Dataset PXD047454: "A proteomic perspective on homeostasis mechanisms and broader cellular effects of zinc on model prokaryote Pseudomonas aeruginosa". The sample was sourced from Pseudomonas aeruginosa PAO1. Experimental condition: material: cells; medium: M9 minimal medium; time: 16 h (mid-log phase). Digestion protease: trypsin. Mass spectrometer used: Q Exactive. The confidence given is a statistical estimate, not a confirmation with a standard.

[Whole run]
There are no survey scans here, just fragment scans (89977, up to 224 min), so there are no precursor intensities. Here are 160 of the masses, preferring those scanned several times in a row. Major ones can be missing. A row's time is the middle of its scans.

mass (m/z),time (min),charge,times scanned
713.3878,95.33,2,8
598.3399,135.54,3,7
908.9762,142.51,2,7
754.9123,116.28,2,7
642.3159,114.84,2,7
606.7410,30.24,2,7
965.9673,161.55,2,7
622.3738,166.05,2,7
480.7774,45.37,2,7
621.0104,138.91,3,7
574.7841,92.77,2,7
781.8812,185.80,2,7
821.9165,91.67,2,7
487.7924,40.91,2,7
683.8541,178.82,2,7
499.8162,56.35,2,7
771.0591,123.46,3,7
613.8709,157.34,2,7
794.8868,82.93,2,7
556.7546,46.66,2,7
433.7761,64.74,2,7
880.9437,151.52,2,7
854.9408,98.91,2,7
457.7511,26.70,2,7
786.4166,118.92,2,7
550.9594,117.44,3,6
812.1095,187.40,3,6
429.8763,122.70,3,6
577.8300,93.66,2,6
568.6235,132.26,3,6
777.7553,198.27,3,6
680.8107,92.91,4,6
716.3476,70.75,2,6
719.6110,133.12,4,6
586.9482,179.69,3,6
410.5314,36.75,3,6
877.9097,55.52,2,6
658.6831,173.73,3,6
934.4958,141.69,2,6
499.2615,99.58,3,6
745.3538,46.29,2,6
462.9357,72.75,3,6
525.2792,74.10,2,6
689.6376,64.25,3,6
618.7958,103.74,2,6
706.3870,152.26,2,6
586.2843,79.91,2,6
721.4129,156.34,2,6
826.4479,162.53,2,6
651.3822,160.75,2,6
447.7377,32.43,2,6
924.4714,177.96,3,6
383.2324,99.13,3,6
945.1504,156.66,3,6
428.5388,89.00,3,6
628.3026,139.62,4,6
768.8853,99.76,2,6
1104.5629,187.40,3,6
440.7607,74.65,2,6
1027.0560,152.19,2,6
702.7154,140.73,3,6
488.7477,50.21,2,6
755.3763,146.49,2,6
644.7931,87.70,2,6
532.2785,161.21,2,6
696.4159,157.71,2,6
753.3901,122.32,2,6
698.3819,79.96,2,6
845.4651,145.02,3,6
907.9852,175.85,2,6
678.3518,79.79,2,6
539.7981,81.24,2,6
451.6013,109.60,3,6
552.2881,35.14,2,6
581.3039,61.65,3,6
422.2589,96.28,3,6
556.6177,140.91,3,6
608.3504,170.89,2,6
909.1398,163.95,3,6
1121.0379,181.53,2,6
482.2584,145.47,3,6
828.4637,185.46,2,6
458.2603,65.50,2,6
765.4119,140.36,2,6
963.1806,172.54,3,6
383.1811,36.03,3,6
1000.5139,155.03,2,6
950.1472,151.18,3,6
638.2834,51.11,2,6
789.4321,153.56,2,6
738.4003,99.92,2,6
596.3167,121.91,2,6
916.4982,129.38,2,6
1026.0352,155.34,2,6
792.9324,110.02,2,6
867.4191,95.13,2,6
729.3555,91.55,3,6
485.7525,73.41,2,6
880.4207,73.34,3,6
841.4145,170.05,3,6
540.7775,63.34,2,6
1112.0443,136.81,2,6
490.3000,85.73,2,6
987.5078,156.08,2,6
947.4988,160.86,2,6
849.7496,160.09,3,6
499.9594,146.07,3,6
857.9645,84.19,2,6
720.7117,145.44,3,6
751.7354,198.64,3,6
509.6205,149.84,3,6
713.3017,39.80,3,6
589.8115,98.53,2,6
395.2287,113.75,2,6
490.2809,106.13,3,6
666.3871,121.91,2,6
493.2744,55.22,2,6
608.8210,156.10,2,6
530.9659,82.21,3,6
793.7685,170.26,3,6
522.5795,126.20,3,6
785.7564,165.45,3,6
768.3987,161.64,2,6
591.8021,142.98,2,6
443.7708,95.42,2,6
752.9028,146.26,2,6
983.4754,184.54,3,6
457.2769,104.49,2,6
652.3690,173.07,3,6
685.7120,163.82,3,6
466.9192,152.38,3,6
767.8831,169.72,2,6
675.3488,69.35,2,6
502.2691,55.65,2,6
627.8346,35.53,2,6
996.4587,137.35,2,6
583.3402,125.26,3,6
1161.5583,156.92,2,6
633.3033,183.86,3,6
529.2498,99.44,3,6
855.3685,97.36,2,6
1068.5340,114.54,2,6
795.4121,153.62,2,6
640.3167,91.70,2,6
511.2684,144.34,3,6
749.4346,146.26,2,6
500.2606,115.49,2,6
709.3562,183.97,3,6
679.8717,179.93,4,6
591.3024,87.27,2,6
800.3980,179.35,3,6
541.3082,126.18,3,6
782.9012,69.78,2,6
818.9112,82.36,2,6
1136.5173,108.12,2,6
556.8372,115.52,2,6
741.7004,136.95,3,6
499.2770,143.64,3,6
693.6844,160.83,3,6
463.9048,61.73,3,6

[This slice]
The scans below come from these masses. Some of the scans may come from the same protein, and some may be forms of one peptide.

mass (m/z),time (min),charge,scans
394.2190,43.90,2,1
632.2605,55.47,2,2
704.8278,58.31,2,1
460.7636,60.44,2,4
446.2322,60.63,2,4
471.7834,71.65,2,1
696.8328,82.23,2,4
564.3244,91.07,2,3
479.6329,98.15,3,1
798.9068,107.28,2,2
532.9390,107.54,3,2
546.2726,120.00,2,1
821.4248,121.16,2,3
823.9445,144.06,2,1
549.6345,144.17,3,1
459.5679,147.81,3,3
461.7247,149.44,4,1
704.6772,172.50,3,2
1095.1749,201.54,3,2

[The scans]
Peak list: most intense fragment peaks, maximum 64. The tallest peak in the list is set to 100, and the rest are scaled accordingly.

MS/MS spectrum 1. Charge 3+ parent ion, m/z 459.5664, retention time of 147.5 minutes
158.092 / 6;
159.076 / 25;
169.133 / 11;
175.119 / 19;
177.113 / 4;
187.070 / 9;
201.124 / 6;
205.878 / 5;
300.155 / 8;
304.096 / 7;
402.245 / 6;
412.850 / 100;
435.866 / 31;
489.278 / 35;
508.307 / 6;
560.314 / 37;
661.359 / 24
Proposed sequence: DALMGDITASLNR [99%]
Labelled peaks: 560.314 [y5+] | 489.278 [y4+] | 159.076 [a2+] | 661.359 [y6+] | 175.119 [y1+] | 187.070 [b2+] | 300.155 [b3+] | 304.096 [internal MGD] | 402.245 [y3+] | 158.092 [y1-NH3+] | 201.124 [internal SL]

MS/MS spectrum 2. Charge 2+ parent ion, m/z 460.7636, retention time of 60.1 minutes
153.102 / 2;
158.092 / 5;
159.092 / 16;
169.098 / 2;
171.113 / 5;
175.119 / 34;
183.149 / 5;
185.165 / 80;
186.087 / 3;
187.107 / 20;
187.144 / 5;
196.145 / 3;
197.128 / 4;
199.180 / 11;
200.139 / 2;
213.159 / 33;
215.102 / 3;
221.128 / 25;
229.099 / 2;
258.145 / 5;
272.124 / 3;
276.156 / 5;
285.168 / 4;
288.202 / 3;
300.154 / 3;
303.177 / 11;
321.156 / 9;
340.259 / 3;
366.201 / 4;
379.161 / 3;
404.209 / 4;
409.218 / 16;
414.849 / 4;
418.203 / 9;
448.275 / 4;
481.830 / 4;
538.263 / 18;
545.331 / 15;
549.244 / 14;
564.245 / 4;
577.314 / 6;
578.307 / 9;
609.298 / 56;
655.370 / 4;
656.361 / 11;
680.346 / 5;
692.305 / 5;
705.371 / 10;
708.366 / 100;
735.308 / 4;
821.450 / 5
Proposed sequence: VIVAEAYR [99%]
Labelled peaks: 708.366 [y6+] | 185.165 [a2+] | 609.298 [y5+] | 175.119 [y1+] | 213.159 [b2+] | 538.263 [y4+] | 409.218 [y3+] | 321.156 [y2-NH3+] | 821.450 [y7+] | 158.092 [y1-NH3+] | 171.113 [internal VA] | 272.124 [internal AEA] | 300.154 [internal VAE]

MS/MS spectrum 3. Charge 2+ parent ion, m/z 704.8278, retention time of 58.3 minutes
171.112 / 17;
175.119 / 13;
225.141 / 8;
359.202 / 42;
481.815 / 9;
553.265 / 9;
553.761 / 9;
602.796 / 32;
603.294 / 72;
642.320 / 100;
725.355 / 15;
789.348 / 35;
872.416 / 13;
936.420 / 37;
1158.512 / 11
Proposed sequence: AVNSTFM[+15.9949]PGEPSR [99%]
Labelled peaks: 642.320 [y6+] | 359.202 [y3+] | 936.420 [y8+] | 789.348 [y7+] | 171.112 [b2+] | 725.355 [y7-CH4SO+] | 175.119 [y1+]

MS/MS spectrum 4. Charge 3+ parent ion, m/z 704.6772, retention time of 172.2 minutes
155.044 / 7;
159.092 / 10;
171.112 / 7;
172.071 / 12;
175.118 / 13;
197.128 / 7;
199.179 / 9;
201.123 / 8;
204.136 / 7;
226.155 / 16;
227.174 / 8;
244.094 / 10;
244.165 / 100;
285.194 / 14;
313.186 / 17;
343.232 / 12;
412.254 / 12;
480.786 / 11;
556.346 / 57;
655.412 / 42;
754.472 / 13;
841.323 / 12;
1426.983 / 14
Proposed sequence: not identified

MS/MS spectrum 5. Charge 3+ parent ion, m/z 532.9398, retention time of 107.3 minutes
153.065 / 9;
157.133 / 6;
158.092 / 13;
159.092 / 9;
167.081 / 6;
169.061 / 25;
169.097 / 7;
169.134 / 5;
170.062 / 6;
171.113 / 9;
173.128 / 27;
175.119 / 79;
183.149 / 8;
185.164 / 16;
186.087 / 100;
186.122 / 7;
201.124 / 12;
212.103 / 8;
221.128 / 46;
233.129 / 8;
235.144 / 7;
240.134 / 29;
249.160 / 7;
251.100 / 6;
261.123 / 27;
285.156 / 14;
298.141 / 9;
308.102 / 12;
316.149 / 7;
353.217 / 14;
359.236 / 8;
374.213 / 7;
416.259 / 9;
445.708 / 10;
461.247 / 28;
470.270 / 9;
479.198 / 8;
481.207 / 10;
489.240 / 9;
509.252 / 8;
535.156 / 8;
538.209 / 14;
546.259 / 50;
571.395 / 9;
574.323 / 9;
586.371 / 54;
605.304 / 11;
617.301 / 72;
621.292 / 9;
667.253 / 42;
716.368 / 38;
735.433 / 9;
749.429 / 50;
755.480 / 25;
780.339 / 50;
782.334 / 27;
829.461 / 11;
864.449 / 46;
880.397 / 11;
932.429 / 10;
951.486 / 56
Proposed sequence: TFTSAPYIVAGNAER [99%]
Labelled peaks: 175.119 [y1+] | 617.301 [y6+] | 546.259 [y5+] | 221.128 [a2+] | 716.368 [y7+] | 158.092 [y1-NH3+] | 605.304 [b6+] | 829.461 [y8+] | 489.240 [y4+]
Probable co-eluting peptide: LSDYGLQLR (2+, m/z 532.79): 201.124 [b2+] | 316.149 [b3+] | 416.259 [y3+] | 586.371 [y5+] | 749.429 [y6+] | 951.486 [y8+]

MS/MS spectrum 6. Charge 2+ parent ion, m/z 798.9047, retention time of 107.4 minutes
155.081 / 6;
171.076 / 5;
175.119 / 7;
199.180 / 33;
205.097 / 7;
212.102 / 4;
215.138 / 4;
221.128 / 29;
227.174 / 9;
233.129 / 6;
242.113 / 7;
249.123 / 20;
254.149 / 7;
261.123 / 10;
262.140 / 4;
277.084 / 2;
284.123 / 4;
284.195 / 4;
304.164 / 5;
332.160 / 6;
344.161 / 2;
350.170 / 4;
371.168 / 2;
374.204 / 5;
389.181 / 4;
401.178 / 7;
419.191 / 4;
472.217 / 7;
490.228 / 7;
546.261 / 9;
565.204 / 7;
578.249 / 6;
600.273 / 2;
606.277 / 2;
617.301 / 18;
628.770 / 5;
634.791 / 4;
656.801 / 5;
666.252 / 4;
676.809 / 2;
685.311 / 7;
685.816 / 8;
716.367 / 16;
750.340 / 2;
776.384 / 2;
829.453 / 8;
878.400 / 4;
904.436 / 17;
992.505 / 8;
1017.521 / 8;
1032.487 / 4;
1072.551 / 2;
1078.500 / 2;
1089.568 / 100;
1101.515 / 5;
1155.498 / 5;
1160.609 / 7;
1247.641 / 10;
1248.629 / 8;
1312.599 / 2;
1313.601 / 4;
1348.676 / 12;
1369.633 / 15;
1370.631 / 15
Same neutral mass as scan 5, at another charge and at about the same time. Shared peaks include that scan's y1+, y5+, y6+, y7+ and y8+.
Proposed sequence: TFTSAPYIVAGNAER [99%]
Labelled peaks: 1089.568 [y10+] | 221.128 [a2+] | 249.123 [b2+] | 617.301 [y6+] | 716.367 [y7+] | 1348.676 [y13+] | 1247.641 [y12+] | 261.123 [internal PY] | 546.261 [y5+] | 829.453 [y8+] | 992.505 [y9+] | 490.228 [b5-H2O+] | 175.119 [y1+] | 1160.609 [y11+] | 472.217 [y4-NH3+] | 233.129 [internal PY-CO] | 332.160 [b3-H2O+] | 304.164 [y2+] | 374.204 [internal PYI] | 350.170 [b3+] | 284.195 [internal IVA] | 419.191 [b4-H2O+] | 1072.551 [y10-NH3+] | 750.340 [b7-H2O+] | 600.273 [y6-NH3+]

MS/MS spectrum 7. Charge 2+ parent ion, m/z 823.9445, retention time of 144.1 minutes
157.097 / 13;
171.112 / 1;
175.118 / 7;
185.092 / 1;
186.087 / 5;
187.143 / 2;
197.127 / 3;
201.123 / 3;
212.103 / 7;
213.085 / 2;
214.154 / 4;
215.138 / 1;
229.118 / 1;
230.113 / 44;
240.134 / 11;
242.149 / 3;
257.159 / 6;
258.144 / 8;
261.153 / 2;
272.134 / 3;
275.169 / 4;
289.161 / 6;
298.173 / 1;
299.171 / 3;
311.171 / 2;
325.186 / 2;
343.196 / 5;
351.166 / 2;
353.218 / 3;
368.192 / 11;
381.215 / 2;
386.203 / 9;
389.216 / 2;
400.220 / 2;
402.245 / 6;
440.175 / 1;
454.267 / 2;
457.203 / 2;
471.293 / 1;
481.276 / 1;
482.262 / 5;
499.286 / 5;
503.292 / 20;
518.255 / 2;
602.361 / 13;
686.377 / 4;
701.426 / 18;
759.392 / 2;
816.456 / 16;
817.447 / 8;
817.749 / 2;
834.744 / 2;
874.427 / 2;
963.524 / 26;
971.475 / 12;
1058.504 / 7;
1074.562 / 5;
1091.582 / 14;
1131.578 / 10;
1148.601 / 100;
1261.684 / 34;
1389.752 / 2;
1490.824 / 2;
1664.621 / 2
Proposed sequence: GVTQIGQFDVVTLNR [99%]
Labelled peaks: 1148.601 [y10+] | 230.113 [internal TQ] | 1261.684 [y11+] | 963.524 [y8+] | 503.292 [y4+] | 701.426 [y6+] | 816.456 [y7+] | 1091.582 [y9+] | 602.361 [y5+] | 157.097 [b2+] | 368.192 [b4-H2O+] | 240.134 [b3-H2O+] | 1131.578 [y10-NH3+] | 386.203 [b4+] | 258.144 [b3+] | 175.118 [y1+] | 212.103 [internal TQ-H2O] | 402.245 [y3+] | 289.161 [y2+] | 343.196 [internal TQI] | 482.262 [y8++] | 1074.562 [y9-NH3+] | 186.087 [internal GQ] | 499.286 [b5+] | 214.154 [internal QI-CO] | 686.377 [y12-H2O++] | 299.171 [internal QIG] | 272.134 [y2-NH3+] | 201.123 [internal VT] | 197.127 [internal TL-H2O] | 242.149 [internal QI] | 1389.752 [y12+] | 187.143 [internal TL-CO] | 400.220 [y7-NH3++] | 325.186 [internal TQI-H2O] | 481.276 [b5-H2O+] | 471.293 [a5+] | 171.112 [internal IG] | 215.138 [internal TL]

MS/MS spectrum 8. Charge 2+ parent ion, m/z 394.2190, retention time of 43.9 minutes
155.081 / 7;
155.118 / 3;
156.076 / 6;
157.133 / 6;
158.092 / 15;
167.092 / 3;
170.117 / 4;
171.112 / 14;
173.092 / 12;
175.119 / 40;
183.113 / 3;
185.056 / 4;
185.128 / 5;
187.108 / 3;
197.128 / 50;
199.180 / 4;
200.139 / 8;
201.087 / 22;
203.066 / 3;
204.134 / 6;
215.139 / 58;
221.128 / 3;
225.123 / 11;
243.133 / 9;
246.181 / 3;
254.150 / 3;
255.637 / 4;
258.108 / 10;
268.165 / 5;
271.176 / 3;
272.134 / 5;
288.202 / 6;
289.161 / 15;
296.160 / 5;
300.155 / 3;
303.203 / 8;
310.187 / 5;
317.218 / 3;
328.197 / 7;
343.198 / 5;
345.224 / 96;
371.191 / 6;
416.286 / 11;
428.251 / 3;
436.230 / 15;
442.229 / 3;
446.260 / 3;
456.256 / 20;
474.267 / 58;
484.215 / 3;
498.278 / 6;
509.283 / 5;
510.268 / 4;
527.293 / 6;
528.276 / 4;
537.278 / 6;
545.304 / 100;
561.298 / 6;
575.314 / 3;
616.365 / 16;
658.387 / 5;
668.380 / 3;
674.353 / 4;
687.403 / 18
Proposed sequence: ELAEGIR [99%]
Labelled peaks: 545.304 [y5+] | 345.224 [y3+] | 474.267 [y4+] | 215.139 [a2+] | 175.119 [y1+] | 201.087 [internal AE] | 456.256 [y4-H2O+] | 158.092 [y1-NH3+] | 171.112 [internal GI] | 173.092 [internal AE-CO] | 225.123 [b2-H2O+] | 258.108 [internal AEG] | 243.133 [b2+] | 328.197 [y3-NH3+] | 527.293 [y5-H2O+] | 288.202 [y2+] | 157.133 [internal LA-CO] | 371.191 [internal LAEG] | 185.128 [internal LA] | 658.387 [y6+] | 296.160 [b3-H2O+] | 528.276 [y5-NH3+] | 271.176 [y2-NH3+] | 300.155 [internal EGI]

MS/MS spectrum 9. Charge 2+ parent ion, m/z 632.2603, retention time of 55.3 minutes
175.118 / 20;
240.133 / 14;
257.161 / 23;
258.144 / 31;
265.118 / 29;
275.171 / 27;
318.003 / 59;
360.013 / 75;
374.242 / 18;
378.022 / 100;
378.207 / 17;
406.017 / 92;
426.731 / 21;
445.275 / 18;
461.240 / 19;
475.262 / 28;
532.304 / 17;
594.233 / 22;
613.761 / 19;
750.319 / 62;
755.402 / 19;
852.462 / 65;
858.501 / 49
Proposed sequence: no peptide assigned

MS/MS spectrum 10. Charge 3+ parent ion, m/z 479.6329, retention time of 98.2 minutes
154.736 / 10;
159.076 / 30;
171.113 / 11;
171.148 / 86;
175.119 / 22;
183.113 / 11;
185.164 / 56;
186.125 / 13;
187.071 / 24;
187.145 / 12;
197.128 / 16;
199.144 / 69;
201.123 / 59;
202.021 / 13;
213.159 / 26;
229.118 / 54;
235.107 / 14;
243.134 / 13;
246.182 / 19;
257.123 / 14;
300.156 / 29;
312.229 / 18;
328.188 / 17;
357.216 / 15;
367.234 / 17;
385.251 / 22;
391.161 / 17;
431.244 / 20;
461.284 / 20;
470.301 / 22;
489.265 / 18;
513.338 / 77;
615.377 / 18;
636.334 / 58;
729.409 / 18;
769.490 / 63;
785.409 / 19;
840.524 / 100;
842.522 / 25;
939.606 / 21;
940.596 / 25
Proposed sequence: ADLVVVAAGKPGLVK [99%]
Labelled peaks: 840.524 [y9+] | 513.338 [y5+] | 769.490 [y8+] | 159.076 [a2+] | 300.156 [b3+] | 187.071 [b2+] | 385.251 [y8++] | 470.301 [y10++] | 939.606 [y10+] | 246.182 [y2+] | 312.229 [internal LVV] | 328.188 [internal DLV] | 367.234 [internal PGLV]

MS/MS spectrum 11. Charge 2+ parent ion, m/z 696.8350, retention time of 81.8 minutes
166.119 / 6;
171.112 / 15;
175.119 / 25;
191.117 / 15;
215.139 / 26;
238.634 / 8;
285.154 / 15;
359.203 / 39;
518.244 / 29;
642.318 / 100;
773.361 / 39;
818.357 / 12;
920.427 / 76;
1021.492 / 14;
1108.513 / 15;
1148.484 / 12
Against scan 3, this peptide measures about 15.99 Da lighter. Shared peaks include that scan's b2+, y1+, y3+ and y6+. Shifted by that mass: scan 3's y7+ to 773.361, y8+ to 920.427.
Proposed sequence: AVNSTFMPGEPSR [99%]
Labelled peaks: 642.318 [y6+] | 920.427 [y8+] | 359.203 [y3+] | 773.361 [y7+] | 175.119 [y1+] | 1108.513 [y10+] | 171.112 [b2+] | 285.154 [b3+]

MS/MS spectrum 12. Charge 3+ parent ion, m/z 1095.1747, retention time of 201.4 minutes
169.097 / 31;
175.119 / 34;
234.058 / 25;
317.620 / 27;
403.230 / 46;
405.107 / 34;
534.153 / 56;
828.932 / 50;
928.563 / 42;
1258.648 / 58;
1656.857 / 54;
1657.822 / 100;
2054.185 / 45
Proposed sequence: DC[+57.0215]EEVGFLSQAYDLPAETSQDDLLALIDR [90%]
Labelled peaks: 1258.648 [y11+] | 534.153 [b4+] | 1656.857 [y15+] | 828.932 [y15++] | 403.230 [y3+] | 928.563 [y8+] | 175.119 [y1+] | 405.107 [b3+] | 169.097 [internal PA]

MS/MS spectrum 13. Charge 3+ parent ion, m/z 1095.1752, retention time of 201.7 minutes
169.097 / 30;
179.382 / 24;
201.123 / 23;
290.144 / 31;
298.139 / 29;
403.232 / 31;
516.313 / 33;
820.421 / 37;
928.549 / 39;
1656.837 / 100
Same precursor as scan 12 and at about the same time. The peaks in common include scan 12's y3+, y8+ and y15+.
Proposed sequence: DC[+57.0215]EEVGFLSQAYDLPAETSQDDLLALIDR [55%] / anything else [45%]
Labelled peaks: 1656.837 [y15+] | 928.549 [y8+] | 820.421 [y15-NH3++] | 516.313 [y4+] | 403.232 [y3+] | 290.144 [y2+] | 169.097 [internal PA] | 298.139 [internal PAE] | 201.123 [internal LS]

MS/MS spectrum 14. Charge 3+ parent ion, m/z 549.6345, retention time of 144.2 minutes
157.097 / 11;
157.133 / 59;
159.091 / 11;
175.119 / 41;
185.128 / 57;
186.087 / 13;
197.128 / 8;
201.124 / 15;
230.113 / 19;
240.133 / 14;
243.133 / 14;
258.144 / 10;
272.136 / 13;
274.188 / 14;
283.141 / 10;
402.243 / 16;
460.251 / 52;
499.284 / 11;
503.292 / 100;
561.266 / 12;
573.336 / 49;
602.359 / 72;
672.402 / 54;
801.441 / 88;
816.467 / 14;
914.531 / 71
Same neutral mass as scan 7, at another charge and at about the same time. Recurring here: scan 7's b2+, b3+, b5+, y1+, y3+, y4+ and y5+.
Proposed sequence: GVTQIGQFDVVTLNR [99%]
Labelled peaks: 503.292 [y4+] | 602.359 [y5+] | 175.119 [y1+] | 402.243 [y3+] | 240.133 [b3-H2O+] | 272.136 [y2-NH3+] | 157.097 [b2+] | 499.284 [b5+] | 258.144 [b3+]
Probable co-eluting peptide: AILEVLGEVR (2+, m/z 549.83): 185.128 [b2+] | 274.188 [y2+] | 460.251 [y4+] | 573.336 [y5+] | 672.402 [y6+] | 801.441 [y7+] | 914.531 [y8+]

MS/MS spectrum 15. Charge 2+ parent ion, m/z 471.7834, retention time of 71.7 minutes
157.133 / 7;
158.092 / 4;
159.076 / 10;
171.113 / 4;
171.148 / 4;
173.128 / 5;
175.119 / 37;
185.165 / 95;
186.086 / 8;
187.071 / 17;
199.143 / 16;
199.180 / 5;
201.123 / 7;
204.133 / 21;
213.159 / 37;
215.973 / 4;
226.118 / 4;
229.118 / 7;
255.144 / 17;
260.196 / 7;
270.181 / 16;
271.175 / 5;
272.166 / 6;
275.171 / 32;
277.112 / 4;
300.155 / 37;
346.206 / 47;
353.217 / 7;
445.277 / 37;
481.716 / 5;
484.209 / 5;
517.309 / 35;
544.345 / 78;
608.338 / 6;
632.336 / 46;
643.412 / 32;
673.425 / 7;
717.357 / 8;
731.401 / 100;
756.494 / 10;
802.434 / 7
Against scan 10, the neutral mass is about 494.32 Da lighter. The peaks in common include scan 10's b2+ and b3+. Moved by the same mass: scan 10's y8+ to 275.171 (y3+ here), y9+ to 346.206 (y4+ here), y10+ to 445.277 (y5+ here).
Proposed sequence: ADLVVVAAGK [99%]
Labelled peaks: 544.345 [y6+] | 346.206 [y4+] | 300.155 [b3+] | 445.277 [y5+] | 643.412 [y7+] | 275.171 [y3+] | 204.133 [y2+] | 187.071 [b2+] | 270.181 [internal VVA] | 159.076 [a2+] | 756.494 [y8+]

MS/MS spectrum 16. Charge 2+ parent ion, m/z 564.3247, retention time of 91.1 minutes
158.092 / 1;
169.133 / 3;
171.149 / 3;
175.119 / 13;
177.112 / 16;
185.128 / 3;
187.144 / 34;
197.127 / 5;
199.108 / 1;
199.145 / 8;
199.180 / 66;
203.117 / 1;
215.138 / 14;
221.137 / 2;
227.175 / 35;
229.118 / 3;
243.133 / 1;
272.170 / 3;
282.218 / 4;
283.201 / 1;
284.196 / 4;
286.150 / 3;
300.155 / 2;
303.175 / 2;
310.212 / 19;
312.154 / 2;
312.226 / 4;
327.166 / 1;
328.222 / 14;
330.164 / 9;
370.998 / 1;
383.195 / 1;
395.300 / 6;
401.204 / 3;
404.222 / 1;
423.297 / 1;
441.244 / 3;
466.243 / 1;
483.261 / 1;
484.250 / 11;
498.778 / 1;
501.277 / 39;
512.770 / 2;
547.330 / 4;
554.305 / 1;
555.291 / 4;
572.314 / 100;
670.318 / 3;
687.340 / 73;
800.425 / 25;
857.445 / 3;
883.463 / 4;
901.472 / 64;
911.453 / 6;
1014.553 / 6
Proposed sequence: LLTLDAPTQR [99%]
Labelled peaks: 572.314 [y5+] | 687.340 [y6+] | 199.180 [a2+] | 901.472 [y8+] | 501.277 [y4+] | 227.175 [b2+] | 187.144 [internal LT-CO] | 800.425 [y7+] | 310.212 [b3-H2O+] | 328.222 [b3+] | 215.138 [internal LT] | 175.119 [y1+] | 484.250 [y4-NH3+] | 330.164 [internal TLD] | 1014.553 [y9+] | 197.127 [internal LT-H2O] | 555.291 [y5-NH3+] | 883.463 [y8-H2O+] | 286.150 [y2-NH3+] | 229.118 [internal LD] | 401.204 [internal TLDA] | 670.318 [y6-NH3+] | 303.175 [y2+] | 312.154 [internal TLD-H2O] | 300.155 [internal LDA] | 327.166 [internal PTQ] | 554.305 [y5-H2O+] | 423.297 [b4-H2O+] | 498.778 [y9-H2O++] | 404.222 [y3+] | 199.108 [internal PT] | 158.092 [y1-NH3+]

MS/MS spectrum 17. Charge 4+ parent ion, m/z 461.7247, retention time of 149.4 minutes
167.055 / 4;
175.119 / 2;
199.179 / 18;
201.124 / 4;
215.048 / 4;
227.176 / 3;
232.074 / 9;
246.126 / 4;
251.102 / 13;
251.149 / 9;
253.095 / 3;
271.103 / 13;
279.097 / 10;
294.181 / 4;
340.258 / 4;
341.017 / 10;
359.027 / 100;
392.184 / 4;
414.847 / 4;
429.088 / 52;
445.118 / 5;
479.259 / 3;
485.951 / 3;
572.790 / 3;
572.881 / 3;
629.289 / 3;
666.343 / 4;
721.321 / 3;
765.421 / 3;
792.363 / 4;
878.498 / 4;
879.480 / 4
Proposed sequence: AC[+57.0215]LLENTLHAAEHLHD [90%]
Labelled peaks: 271.103 [y2+] | 232.074 [b2+] | 792.363 [y7+] | 253.095 [y2-H2O+] | 721.321 [y6+]

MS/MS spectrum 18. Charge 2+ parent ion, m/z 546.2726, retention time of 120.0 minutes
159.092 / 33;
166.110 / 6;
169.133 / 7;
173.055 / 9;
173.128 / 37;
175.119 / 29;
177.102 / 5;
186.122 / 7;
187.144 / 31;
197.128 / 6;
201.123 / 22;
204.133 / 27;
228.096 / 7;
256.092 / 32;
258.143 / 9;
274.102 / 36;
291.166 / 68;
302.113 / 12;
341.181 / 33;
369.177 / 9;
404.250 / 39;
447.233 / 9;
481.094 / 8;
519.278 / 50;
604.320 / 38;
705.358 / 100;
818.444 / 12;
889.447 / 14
Proposed sequence: GDTLWDISGK [99%]
Labelled peaks: 705.358 [y6+] | 291.166 [y3+] | 519.278 [y5+] | 404.250 [y4+] | 173.128 [internal IS-CO] | 274.102 [b3+] | 159.092 [W immonium] | 256.092 [b3-H2O+] | 204.133 [y2+] | 201.123 [internal IS] | 818.444 [y7+] | 302.113 [internal WD] | 173.055 [b2+] | 369.177 [b4-H2O+] | 258.143 [internal ISG] | 186.122 [y2-H2O+]

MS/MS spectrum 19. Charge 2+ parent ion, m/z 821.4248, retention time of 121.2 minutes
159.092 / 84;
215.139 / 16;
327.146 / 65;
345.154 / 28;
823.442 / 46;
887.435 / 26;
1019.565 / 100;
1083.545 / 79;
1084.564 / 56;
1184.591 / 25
Proposed sequence: ASWITPVPGGVGPM[+15.9949]TR [90%]
Labelled peaks: 1019.565 [y11-CH4SO+] | 159.092 [W immonium] | 1083.545 [y11+] | 327.146 [b3-H2O+] | 823.442 [y9-CH4SO+] | 345.154 [b3+] | 887.435 [y9+] | 1184.591 [y12+] | 215.139 [internal IT]

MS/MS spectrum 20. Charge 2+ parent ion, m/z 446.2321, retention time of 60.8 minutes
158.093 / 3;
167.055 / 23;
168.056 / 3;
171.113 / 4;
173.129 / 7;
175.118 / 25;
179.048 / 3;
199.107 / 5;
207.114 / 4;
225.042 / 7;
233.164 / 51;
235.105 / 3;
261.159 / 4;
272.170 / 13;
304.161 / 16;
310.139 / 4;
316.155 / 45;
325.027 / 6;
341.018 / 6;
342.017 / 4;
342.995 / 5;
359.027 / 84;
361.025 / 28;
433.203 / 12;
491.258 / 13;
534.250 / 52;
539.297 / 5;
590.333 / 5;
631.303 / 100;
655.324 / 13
Proposed sequence: LFPTEER [99%]
Labelled peaks: 631.303 [y5+] | 534.250 [y4+] | 233.164 [a2+] | 316.155 [y5++] | 175.118 [y1+] | 304.161 [y2+] | 433.203 [y3+] | 199.107 [internal PT] | 261.159 [b2+] | 171.113 [internal PT-CO] | 158.093 [y1-NH3+]

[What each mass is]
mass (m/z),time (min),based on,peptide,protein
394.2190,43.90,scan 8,ELAEGIR,hflC
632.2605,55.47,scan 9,not assigned,-
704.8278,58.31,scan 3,AVNSTFM[+15.9949]PGEPSR,LysM domain-containing protein (Q9I7A7)
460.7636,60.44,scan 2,VIVAEAYR,hflC
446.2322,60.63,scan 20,LFPTEER,LysM domain-containing protein (Q9I7A7)
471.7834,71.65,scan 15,ADLVVVAAGK,folD
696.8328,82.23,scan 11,AVNSTFMPGEPSR,LysM domain-containing protein (Q9I7A7)
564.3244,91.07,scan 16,LLTLDAPTQR,hflC
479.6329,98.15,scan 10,ADLVVVAAGKPGLVK,folD
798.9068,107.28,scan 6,TFTSAPYIVAGNAER,LysM domain-containing protein (Q9I7A7)
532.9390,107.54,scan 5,TFTSAPYIVAGNAER,LysM domain-containing protein (Q9I7A7)
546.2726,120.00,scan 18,GDTLWDISGK,LysM domain-containing protein (Q9I7A7)
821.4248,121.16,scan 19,ASWITPVPGGVGPM[+15.9949]TR,folD
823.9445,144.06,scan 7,GVTQIGQFDVVTLNR,LysM domain-containing protein (Q9I7A7)
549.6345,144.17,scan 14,GVTQIGQFDVVTLNR,LysM domain-containing protein (Q9I7A7)
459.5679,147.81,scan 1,DALMGDITASLNR,hflC
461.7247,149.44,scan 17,AC[+57.0215]LLENTLHAAEHLHD,folD
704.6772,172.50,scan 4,not assigned,-
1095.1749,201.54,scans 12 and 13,DC[+57.0215]EEVGFLSQAYDLPAETSQDDLLALIDR,folD

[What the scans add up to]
- Scans 1, 2, 8 and 16: 4 peptides of Protein HflC (hflC, Q9HUM3). These scans cover residues 66-75, 141-153, 202-208 and 217-224 of its 289 residues.
- Scans 3, 5, 6, 7, 11, 14, 18 and 20: 5 peptides of LysM domain-containing protein (PA0020, Q9I7A7). These scans cover residues 36-45, 135-149, 226-245 and 257-271 of its 341 residues.
- Scans 10, 12, 15, 17 and 19: 5 peptides of Bifunctional protein FolD (folD, Q9I2U6). These scans cover residues 57-85, 203-217 and 253-284 of its 284 residues. Scan 13 may belong here too.